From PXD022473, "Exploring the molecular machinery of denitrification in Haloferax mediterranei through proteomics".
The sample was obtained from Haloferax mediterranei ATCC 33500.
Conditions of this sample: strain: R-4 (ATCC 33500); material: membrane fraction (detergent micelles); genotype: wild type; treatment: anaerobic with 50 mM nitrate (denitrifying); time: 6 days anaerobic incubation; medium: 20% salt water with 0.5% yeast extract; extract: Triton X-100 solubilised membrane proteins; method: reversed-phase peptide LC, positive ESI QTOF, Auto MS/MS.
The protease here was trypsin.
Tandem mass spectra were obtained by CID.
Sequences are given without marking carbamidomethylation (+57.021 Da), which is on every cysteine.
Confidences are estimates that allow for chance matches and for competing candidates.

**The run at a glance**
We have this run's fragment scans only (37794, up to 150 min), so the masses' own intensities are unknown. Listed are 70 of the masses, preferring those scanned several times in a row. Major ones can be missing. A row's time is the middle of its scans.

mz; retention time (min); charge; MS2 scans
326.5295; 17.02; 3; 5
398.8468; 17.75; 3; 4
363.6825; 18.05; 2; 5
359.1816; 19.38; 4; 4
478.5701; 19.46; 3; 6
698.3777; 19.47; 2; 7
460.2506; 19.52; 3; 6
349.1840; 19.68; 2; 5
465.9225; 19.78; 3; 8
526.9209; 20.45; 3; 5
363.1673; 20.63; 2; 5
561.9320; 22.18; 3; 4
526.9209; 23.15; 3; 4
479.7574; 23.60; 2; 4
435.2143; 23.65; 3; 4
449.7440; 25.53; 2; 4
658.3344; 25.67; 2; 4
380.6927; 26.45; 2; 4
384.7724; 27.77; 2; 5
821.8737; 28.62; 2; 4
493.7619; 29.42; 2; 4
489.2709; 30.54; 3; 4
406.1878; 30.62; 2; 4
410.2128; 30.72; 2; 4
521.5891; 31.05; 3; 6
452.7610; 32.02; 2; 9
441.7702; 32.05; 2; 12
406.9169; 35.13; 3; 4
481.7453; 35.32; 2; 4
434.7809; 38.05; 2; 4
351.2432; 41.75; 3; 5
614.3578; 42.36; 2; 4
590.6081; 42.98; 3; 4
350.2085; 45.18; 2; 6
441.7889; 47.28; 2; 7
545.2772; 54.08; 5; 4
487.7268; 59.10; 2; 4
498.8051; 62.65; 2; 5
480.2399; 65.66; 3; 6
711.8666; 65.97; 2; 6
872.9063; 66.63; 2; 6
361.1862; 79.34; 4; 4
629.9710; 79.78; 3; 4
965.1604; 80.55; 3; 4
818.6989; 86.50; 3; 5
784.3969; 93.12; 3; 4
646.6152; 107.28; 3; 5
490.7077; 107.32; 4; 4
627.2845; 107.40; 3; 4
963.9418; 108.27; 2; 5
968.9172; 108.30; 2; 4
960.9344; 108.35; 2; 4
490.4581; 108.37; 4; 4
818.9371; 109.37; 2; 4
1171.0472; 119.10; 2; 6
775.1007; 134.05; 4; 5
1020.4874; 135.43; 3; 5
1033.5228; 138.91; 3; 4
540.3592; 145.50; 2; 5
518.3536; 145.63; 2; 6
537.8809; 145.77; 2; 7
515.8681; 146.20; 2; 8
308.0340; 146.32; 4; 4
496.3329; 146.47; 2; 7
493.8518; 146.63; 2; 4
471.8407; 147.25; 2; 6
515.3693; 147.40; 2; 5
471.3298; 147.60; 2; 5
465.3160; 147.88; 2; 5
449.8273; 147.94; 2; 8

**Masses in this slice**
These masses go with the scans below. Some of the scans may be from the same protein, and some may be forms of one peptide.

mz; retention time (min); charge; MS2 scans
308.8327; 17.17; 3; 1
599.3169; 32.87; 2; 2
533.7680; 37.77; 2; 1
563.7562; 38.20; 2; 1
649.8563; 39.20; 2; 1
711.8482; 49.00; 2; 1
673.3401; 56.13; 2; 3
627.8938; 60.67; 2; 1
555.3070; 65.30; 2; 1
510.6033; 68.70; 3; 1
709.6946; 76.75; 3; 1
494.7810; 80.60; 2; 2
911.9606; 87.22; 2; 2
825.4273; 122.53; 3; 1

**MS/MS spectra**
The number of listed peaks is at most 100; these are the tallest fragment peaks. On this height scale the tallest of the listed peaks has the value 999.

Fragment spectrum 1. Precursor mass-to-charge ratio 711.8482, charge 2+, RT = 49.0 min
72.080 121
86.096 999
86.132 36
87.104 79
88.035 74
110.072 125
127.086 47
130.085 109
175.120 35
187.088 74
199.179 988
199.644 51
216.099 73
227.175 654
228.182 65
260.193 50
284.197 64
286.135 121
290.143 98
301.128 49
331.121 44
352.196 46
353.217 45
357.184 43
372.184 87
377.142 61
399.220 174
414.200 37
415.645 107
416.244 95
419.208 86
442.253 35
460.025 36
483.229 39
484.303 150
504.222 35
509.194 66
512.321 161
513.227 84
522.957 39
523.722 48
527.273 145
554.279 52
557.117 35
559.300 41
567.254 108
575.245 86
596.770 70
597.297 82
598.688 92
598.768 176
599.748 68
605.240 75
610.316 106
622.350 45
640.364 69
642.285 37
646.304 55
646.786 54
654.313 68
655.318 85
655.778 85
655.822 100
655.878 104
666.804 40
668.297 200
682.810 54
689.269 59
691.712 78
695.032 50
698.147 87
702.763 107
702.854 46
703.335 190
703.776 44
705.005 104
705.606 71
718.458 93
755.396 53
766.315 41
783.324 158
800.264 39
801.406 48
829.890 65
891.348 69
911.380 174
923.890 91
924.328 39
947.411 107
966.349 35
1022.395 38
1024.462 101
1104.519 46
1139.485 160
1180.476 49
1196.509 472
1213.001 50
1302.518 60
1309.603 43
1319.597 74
Assignments:
* 175.120 = y(1) +R
* 290.143 = y(2) +D
* 567.254 = y(4) +NY
* 668.297 = y(5) +T
* 783.324 = y(6) +D
* 911.380 = y(7) +Q
* 1024.462 = y(8) +L
* 1139.485 = y(9) +D
* 1196.509 = y(10) +G
* 598.768 = y(10)++
* 1309.603 = y(11) +L
* 227.175 = b(2) +IL
* 284.197 = b(3) +G
* 399.220 = b(4) +D
* 640.364 = b(6) +LQ
* 755.396 = b(7) +D
* 766.315 = y(6)-NH3
* 504.222 = y(8)-NH3++
* 646.304 = y(11)-H2O++
* 646.786 = y(11)-NH3++
* 622.350 = b(6)-H2O
* 199.179 = a(2)
* 702.854 = parent-H2O++
* 703.335 = parent-NH3++
* 216.099 = internal-TN
* 331.121 = internal-DTN
* 414.200 = internal-GDLQ
* 86.096 = imm(L/I)
Candidate: ILGDLQDTNYDR (99%)
From: Circadian regulator (kaiC1, I3R3X5)

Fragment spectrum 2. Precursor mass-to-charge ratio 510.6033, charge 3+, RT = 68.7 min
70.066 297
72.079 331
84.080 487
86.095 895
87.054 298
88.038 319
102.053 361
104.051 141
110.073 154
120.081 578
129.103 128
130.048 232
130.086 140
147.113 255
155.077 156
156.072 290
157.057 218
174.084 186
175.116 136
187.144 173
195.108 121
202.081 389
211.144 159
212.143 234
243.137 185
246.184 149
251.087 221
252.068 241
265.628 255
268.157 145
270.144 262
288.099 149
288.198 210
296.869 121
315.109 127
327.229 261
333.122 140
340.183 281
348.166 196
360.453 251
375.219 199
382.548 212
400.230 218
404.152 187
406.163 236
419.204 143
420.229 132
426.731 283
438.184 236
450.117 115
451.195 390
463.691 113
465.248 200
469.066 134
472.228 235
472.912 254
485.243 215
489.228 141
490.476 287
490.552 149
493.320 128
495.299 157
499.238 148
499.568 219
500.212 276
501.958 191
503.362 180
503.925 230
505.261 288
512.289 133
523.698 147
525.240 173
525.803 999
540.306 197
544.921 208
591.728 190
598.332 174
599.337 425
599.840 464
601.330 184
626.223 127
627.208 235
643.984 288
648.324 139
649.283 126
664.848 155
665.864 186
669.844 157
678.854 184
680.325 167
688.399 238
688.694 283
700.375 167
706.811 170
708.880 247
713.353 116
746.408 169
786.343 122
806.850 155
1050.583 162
Assignments:
* 147.113 = y(1) +K
* 598.332 = y(6)
* 1050.583 = y(10)
* 525.803 = y(10)++
* 599.337 = y(11)++ +F
* 664.848 = y(12)++ +M
* 202.081 = b(2) +NS
* 333.122 = b(3) +M
* 129.103 = y(1)-H2O
* 130.086 = y(1)-NH3
* 315.109 = b(3)-H2O
* 87.054 = a(1)
* 540.306 = internal-PLEIS
* 70.066 = imm(P)
* 84.080 = imm(K-NH3)
* 86.095 = imm(L/I)
* 102.053 = imm(E)
* 104.051 = imm(M)
* 110.073 = imm(H)
* 120.081 = imm(F)
* 599.840 = y(11)++ M+1
Candidate: NSMFPLEISHGGIK (85%)
From: Circadian regulator (kaiC1, I3R3X5)

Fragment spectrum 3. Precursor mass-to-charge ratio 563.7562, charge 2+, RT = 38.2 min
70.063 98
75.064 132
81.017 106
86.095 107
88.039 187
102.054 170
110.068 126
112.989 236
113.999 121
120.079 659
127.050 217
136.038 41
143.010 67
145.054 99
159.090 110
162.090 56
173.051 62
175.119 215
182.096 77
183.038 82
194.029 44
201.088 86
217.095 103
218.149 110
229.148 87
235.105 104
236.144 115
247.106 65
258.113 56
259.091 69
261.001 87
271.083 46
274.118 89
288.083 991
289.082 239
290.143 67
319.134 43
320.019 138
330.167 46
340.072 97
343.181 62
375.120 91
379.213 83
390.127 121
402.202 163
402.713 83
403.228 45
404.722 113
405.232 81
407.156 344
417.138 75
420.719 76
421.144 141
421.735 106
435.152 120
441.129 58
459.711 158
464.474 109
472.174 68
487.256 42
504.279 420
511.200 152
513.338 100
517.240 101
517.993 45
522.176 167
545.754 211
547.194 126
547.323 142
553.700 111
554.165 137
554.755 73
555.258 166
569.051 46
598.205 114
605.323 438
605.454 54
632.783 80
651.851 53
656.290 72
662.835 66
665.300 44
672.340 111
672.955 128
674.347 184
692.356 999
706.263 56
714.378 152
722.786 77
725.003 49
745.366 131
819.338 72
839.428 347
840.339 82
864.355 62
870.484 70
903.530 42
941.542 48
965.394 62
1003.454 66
Assignments:
* 175.119 = y(1) +R
* 290.143 = y(2) +D
* 403.228 = y(3) +L
* 504.279 = y(4) +T
* 605.323 = y(5) +T
* 692.356 = y(6) +S
* 839.428 = y(7) +F
* 288.083 = b(3) +DGD
* 435.152 = b(4) +F
* 522.176 = b(5) +S
* 487.256 = y(4)-NH3
* 674.347 = y(6)-H2O
* 417.138 = b(4)-H2O
* 706.263 = b(7)-H2O
* 819.338 = b(8)-H2O
* 88.039 = a(1)
* 407.156 = a(4)
* 554.755 = parent-H2O++
* 330.167 = internal-TLD
* 86.095 = imm(L/I)
* 120.079 = imm(F)
Candidate: DGDFSTTLDR (99%)
From: Circadian regulator (kaiC1, I3R3X5)

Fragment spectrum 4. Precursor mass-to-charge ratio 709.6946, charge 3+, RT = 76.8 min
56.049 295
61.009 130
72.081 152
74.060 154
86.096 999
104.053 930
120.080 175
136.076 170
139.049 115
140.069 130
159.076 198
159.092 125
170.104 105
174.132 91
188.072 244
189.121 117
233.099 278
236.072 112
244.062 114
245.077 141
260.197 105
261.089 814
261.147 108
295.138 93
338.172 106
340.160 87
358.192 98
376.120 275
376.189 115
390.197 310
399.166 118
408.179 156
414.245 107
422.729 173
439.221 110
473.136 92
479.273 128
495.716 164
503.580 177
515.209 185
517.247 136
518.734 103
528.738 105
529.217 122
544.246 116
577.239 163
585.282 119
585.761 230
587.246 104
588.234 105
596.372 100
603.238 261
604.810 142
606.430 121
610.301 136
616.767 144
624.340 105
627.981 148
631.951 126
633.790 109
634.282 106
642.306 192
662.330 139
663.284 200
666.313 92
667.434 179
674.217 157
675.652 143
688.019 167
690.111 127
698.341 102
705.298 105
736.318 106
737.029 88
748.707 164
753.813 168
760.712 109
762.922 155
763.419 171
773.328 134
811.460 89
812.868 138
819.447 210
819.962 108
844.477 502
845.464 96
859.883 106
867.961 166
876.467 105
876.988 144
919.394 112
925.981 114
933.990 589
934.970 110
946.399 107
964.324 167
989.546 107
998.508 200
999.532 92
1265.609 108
Assignments:
* 74.060 = y(1)++ +K
* 260.197 = y(2) +L
* 844.477 = y(8)
* 762.922 = y(14)++
* 819.447 = y(15)++ +I
* 876.467 = y(16)++ +N
* 933.990 = y(17)++ +D
* 998.508 = y(18)++ +E
* 261.089 = b(2) +ME
* 376.120 = b(3) +D
* 603.238 = b(5) +NI
* 529.217 = b(9)++
* 585.761 = b(10)++ +I
* 642.306 = b(11)++ +I
* 867.961 = y(16)-NH3++
* 473.136 = b(4)-NH3
* 577.239 = b(10)-NH3++
* 633.790 = b(11)-NH3++
* 233.099 = a(2)
* 86.096 = imm(L/I)
* 104.053 = imm(M)
* 763.419 = y(14)++ M+1
Candidate: MEDNITTDHIIPATSDILK (99%)
From: Aconitate hydratase (citB, I3R681)

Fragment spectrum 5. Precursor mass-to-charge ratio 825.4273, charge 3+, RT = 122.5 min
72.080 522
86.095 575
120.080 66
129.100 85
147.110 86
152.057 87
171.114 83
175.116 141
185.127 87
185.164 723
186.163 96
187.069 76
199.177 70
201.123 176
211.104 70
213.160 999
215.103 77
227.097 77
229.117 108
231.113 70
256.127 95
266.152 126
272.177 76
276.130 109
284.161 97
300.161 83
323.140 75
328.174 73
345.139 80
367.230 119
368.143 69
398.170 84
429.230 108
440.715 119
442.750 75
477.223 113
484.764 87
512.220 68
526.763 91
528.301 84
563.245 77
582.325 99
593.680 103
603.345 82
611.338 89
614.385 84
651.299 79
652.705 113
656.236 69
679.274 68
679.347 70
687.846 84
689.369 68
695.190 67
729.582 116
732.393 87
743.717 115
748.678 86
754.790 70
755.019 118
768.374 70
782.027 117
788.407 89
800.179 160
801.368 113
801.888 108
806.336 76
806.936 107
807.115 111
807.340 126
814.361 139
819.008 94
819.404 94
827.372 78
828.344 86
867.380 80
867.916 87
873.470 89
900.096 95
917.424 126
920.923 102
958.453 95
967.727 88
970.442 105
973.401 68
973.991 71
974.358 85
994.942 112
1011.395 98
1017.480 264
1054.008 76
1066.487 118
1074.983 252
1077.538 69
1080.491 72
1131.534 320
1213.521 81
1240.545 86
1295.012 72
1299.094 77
Assignments:
* 175.116 = y(1) +R
* 689.369 = y(5)
* 1066.487 = y(8) +FDD
* 1213.521 = y(9) +F
* 801.368 = y(12)++ +FQL
* 917.424 = y(14)++ +TM
* 1017.480 = y(16)++ +SL
* 1074.983 = y(17)++ +D
* 1131.534 = y(18)++ +L
* 213.160 = b(2) +LV
* 528.301 = b(5) +LDS
* 873.470 = b(8) +LTM
* 1077.538 = b(18)-H2O++
* 185.164 = a(2)
* 819.404 = parent-H2O+++
* 429.230 = internal-LDSL
* 72.080 = imm(V)
* 86.095 = imm(L/I)
* 120.080 = imm(F)
Candidate: LVLDSLTMFQLFFDDEKEQR (90%)
From: Circadian regulator (kaiC1, I3R3X5)

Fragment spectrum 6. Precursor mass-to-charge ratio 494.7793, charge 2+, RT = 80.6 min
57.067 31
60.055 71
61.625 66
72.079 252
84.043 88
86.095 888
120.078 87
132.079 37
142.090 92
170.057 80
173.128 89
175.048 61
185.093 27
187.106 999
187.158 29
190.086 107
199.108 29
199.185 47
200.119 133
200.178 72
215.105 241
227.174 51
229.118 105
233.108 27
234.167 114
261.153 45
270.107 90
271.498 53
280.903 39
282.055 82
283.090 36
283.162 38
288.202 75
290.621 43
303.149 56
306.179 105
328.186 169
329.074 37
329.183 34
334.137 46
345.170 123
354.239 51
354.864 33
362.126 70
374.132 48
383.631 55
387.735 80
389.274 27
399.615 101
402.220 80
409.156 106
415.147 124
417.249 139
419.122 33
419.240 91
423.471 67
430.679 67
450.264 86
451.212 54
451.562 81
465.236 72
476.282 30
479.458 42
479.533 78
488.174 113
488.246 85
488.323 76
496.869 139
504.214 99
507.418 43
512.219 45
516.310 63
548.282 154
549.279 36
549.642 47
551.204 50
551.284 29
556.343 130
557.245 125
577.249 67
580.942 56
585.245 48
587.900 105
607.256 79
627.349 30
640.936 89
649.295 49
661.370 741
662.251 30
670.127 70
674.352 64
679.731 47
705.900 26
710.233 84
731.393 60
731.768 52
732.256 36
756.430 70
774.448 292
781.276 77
Assignments:
* 288.202 = y(2) +LR
* 419.240 = y(3) +M
* 548.282 = y(4) +E
* 661.370 = y(5) +L
* 774.448 = y(6) +I
* 387.735 = y(6)++
* 215.105 = b(2) +DV
* 328.186 = b(3) +I
* 402.220 = y(3)-NH3
* 756.430 = y(6)-H2O
* 187.106 = a(2)
* 227.174 = internal-IL
* 72.079 = imm(V)
* 84.043 = imm(E-H2O)
* 86.095 = imm(L/I)
Candidate: DVILEMLR (99%)
From: Aconitate hydratase (citB, I3R681)

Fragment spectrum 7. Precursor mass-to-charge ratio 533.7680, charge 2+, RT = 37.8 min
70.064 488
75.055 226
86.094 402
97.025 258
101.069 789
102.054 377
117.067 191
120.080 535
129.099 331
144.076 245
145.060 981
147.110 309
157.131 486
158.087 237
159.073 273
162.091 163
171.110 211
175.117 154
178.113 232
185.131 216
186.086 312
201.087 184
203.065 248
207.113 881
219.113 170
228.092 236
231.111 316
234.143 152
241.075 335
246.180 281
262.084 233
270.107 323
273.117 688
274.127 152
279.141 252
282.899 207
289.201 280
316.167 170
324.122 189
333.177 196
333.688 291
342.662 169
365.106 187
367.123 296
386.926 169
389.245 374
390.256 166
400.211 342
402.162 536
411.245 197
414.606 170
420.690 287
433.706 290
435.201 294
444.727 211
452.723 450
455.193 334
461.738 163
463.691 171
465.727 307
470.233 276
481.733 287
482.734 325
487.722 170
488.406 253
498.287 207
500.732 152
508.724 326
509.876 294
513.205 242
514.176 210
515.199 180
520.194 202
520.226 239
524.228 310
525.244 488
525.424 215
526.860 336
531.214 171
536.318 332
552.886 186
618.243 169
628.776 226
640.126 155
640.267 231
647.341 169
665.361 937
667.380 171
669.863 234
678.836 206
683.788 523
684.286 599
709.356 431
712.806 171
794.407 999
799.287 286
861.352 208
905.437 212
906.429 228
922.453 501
Assignments:
* 175.117 = y(1) +R
* 389.245 = y(3) +TI
* 536.318 = y(4) +F
* 665.361 = y(5) +E
* 794.407 = y(6) +E
* 922.453 = y(7) +Q
* 461.738 = y(7)++
* 145.060 = b(2) +SG
* 273.117 = b(3) +Q
* 402.162 = b(4) +E
* 531.214 = b(5) +E
* 647.341 = y(5)-H2O
* 905.437 = y(7)-NH3
* 452.723 = y(7)-H2O++
* 481.733 = y(8)-NH3++
* 514.176 = b(5)-NH3
* 117.067 = a(2)
* 525.244 = parent-NH3++
* 86.094 = imm(L/I)
* 102.054 = imm(E)
* 120.080 = imm(F)
Candidate: SGQEEFTIR (90%)
From: Aconitate hydratase (citB, I3R681)

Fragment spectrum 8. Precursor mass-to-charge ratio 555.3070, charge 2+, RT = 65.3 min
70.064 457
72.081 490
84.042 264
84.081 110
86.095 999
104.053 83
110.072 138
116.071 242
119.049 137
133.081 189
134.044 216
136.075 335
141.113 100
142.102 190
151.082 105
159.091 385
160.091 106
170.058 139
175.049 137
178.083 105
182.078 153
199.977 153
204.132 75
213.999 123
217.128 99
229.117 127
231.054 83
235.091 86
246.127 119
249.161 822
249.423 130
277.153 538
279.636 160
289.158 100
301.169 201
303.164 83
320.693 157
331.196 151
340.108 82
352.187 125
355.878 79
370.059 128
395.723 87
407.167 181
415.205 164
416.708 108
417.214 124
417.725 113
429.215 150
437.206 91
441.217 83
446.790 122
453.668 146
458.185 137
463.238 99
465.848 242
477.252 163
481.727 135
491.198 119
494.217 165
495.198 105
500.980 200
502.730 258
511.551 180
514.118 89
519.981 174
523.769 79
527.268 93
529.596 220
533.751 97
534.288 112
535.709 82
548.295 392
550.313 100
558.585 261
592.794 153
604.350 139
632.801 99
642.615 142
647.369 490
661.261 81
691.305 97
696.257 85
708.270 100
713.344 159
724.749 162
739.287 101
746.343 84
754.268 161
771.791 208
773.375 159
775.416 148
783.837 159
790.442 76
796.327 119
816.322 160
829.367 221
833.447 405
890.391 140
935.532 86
Assignments: none
Candidate: not identified

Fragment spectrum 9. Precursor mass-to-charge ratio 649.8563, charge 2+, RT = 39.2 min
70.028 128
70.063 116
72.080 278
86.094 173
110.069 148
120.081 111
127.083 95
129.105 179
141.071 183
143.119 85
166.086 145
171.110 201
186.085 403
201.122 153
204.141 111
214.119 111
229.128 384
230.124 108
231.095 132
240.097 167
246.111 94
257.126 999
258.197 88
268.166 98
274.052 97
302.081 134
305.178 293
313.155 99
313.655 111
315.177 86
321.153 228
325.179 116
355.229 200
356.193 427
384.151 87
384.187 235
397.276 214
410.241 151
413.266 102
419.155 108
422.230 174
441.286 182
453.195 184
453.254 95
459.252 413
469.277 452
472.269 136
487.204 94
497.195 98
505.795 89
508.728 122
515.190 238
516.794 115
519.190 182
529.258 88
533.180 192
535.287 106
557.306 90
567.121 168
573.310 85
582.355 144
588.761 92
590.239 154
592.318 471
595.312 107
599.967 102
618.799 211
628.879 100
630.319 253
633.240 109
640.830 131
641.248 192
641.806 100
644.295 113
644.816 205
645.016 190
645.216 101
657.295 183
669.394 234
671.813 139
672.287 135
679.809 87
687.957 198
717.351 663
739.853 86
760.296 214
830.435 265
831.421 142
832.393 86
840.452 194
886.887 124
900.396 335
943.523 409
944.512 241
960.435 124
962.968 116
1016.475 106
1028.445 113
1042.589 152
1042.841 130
Assignments:
* 305.178 = y(3) +TGK
* 459.252 = y(5) +PG
* 573.310 = y(6) +N
* 630.319 = y(7) +G
* 717.351 = y(8) +S
* 830.435 = y(9) +I
* 943.523 = y(10) +L
* 472.269 = y(10)++
* 1042.589 = y(11) +V
* 557.306 = y(12)++ +A
* 186.085 = b(2) +NA
* 257.126 = b(3) +A
* 356.193 = b(4) +V
* 469.277 = b(5) +L
* 582.355 = b(6) +I
* 669.394 = b(7) +S
* 840.452 = b(9) +GN
* 240.097 = b(3)-NH3
* 229.128 = a(3)
* 70.063 = imm(P)
* 72.080 = imm(V)
* 86.094 = imm(L/I)
Candidate: NAAVLISGNPGTGK (99%)
From: Circadian regulator (kaiC1, I3R3X5)

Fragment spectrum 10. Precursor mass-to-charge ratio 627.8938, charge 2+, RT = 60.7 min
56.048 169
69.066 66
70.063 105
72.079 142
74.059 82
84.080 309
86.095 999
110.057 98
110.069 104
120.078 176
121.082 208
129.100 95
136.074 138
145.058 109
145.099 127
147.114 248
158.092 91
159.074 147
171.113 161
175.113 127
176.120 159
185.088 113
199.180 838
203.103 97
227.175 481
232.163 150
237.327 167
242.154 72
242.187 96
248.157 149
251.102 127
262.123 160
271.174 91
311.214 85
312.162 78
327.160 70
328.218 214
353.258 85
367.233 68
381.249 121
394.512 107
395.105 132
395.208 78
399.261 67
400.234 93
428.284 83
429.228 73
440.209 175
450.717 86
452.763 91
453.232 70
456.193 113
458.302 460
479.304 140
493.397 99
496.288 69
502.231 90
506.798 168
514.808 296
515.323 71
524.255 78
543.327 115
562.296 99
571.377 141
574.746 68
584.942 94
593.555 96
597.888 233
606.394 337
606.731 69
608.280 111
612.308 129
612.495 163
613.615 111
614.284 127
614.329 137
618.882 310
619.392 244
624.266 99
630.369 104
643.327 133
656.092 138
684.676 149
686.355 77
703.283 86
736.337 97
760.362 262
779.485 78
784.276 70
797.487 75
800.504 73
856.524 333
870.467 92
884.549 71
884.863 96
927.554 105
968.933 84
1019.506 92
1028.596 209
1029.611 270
Assignments:
* 147.114 = y(1) +K
* 248.157 = y(2) +T
* 458.302 = y(4) +PL
* 571.377 = y(5) +L
* 856.524 = y(8) +GGK(+43.01)
* 927.554 = y(9) +A
* 1028.596 = y(10) +T
* 514.808 = y(10)++
* 227.175 = b(2) +IL
* 328.218 = b(3) +T
* 399.261 = b(4) +A
* 797.487 = b(8)
* 381.249 = b(4)-H2O
* 779.485 = b(8)-H2O
* 199.180 = a(2)
* 618.882 = parent-H2O++
* 70.063 = imm(P)
* 74.059 = imm(T)
* 84.080 = imm(K-NH3)
* 86.095 = imm(L/I)
Candidate: ILTAGGK(+43.01)LPLTK (85%)
From: Aconitate hydratase (citB, I3R681)

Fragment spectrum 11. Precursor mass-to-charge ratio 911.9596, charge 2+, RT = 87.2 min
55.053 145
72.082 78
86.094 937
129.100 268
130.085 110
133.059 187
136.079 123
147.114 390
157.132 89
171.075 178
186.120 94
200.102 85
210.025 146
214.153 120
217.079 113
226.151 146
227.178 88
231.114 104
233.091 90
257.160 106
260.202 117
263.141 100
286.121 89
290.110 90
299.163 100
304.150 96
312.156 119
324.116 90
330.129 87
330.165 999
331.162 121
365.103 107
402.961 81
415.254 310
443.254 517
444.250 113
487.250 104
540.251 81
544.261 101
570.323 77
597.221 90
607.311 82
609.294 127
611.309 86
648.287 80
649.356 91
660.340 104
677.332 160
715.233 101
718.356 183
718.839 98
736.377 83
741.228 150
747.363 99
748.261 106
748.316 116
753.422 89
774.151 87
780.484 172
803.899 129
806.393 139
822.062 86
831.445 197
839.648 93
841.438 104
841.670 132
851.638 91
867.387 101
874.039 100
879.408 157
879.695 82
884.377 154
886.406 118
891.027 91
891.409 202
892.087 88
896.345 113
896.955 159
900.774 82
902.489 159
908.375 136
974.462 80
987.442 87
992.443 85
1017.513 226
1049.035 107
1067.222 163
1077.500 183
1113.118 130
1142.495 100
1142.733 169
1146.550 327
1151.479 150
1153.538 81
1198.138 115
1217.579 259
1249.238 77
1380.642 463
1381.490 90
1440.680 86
Assignments:
* 147.114 = y(1) +K
* 260.202 = y(2) +I
* 718.356 = y(6)
* 831.445 = y(7) +I
* 902.489 = y(8) +A
* 1017.513 = y(9) +D
* 1146.550 = y(10) +E
* 1217.579 = y(11) +A
* 609.294 = y(11)++
* 1380.642 = y(12) +Y
* 747.363 = y(13)++ +I
* 803.899 = y(14)++ +L
* 217.079 = b(2) +TD
* 330.165 = b(3) +L
* 443.254 = b(4) +I
* 806.393 = b(7) +YAE
* 992.443 = b(9) +DA
* 130.085 = y(1)-NH3
* 312.156 = b(3)-H2O
* 974.462 = b(9)-H2O
* 415.254 = a(4)
* 86.094 = imm(L/I)
Candidate: TDLIYAEDAIDDDLIK (99%)
From: Aconitate hydratase (citB, I3R681)

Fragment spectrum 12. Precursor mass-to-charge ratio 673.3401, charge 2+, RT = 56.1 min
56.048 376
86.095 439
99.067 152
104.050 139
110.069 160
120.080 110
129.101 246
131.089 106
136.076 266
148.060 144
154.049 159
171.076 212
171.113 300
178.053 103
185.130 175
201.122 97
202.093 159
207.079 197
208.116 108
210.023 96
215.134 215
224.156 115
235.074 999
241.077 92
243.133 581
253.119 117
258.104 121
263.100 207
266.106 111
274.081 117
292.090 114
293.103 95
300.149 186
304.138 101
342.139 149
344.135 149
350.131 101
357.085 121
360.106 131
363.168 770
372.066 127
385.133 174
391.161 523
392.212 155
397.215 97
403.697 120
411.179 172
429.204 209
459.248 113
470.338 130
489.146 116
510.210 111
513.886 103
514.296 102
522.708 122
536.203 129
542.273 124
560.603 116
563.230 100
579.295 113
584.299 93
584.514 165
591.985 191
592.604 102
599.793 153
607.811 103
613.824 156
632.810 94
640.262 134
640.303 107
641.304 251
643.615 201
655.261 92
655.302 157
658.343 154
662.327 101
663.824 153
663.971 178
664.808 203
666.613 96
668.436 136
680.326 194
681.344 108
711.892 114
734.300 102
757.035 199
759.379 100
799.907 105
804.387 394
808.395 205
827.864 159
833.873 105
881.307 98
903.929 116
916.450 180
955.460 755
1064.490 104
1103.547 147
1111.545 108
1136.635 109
Assignments:
* 392.212 = y(4)
* 804.387 = y(7) +PEW
* 459.248 = y(8)++ +L
* 1103.547 = y(10) +GE
* 243.133 = b(2) +LE
* 429.204 = b(4) +GE
* 542.273 = b(5) +L
* 129.101 = y(1)-H2O
* 201.122 = y(2)-NH3
* 86.095 = imm(L/I)
Candidate: LEGELPEWSSAK (90%)
From: Aconitate hydratase (citB, I3R681)

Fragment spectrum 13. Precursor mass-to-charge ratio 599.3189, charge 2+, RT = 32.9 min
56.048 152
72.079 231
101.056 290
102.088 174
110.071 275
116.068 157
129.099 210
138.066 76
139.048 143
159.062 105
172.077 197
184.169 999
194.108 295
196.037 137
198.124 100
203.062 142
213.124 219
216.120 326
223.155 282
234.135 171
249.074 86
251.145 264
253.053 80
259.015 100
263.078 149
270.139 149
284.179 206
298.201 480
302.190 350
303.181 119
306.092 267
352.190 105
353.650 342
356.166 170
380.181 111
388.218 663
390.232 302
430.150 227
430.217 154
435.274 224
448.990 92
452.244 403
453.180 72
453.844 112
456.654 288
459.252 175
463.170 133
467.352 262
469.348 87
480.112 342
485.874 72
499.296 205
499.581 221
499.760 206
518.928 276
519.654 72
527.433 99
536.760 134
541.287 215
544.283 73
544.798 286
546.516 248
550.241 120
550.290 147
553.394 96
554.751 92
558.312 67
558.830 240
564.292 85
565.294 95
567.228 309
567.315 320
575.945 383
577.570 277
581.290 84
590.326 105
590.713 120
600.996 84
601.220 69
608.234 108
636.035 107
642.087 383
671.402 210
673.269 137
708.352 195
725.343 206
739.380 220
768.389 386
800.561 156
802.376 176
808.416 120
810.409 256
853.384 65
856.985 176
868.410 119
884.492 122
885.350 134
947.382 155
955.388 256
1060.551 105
Assignments:
* 388.218 = y(4)
* 459.252 = y(5) +A
* 558.312 = y(6) +V
* 671.402 = y(7) +I
* 1060.551 = y(10) +LEM(+15.99)
* 251.145 = b(2) +HL
* 739.380 = b(6)
* 810.409 = b(7) +A
* 541.287 = y(6)-NH3
* 223.155 = a(2)
* 352.190 = a(3)
* 567.315 = parent-CH4SO++
* 72.079 = imm(V)
* 110.071 = imm(H)
Candidate: HLEM(+15.99)IVAPGSK (90%)
From: Aconitate hydratase (citB, I3R681)

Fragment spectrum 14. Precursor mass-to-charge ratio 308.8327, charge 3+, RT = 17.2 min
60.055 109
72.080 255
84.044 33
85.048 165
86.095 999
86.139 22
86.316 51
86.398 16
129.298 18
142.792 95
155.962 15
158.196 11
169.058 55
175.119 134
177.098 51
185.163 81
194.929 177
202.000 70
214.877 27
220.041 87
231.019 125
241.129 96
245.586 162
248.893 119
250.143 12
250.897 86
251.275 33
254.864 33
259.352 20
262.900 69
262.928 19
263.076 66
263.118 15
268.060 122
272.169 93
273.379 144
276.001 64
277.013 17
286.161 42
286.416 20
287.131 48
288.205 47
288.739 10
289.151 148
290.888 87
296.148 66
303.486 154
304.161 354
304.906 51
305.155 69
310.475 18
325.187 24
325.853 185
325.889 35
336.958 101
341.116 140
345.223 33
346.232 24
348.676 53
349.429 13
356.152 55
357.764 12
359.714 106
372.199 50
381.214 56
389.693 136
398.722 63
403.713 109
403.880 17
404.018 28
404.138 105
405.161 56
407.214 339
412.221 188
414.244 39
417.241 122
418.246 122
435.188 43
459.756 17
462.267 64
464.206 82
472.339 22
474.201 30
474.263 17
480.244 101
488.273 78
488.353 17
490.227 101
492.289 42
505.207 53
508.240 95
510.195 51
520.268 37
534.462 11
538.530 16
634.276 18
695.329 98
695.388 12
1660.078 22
Assignments:
* 175.119 = y(1) +R
* 304.161 = y(2) +E
* 417.241 = y(3) +L
* 695.329 = y(5) +DY
* 412.221 = y(6)++ +K
* 508.240 = b(4)
* 287.131 = y(2)-NH3
* 403.713 = y(6)-NH3++
* 490.227 = b(4)-H2O
* 480.244 = a(4)
* 84.044 = imm(E-H2O)
* 86.095 = imm(L/I)
Candidate: TKDYLER (98%)
From: Aconitate hydratase (citB, I3R681)

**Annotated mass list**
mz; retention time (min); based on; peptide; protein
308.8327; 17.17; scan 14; TKDYLER; citB
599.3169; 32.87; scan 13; HLEM(+15.99)IVAPGSK; citB
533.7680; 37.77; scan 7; SGQEEFTIR; citB
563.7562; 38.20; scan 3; DGDFSTTLDR; kaiC1
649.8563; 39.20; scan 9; NAAVLISGNPGTGK; kaiC1
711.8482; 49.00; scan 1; ILGDLQDTNYDR; kaiC1
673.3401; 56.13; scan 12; LEGELPEWSSAK; citB
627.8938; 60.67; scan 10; ILTAGGK(+43.01)LPLTK; citB
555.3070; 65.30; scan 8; not assigned; -
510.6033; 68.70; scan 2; NSMFPLEISHGGIK; kaiC1
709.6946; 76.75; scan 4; MEDNITTDHIIPATSDILK; citB
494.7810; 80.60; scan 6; DVILEMLR; citB
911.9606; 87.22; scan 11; TDLIYAEDAIDDDLIK; citB
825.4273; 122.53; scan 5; LVLDSLTMFQLFFDDEKEQR; kaiC1

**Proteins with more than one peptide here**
- Scans 1, 2, 3, 5 and 9: 5 peptides of Circadian regulator (kaiC1, I3R3X5). These scans cover residues 23-36, 99-140 and 210-223 of its 246 residues.
- Scans 4, 6, 7, 10, 11, 12, 13 and 14: 8 peptides of Aconitate hydratase (citB, I3R681). These scans cover residues 161-180, 230-236, 320-330, 438-453, 478-496, 604-612 and 632-643 of its 655 residues.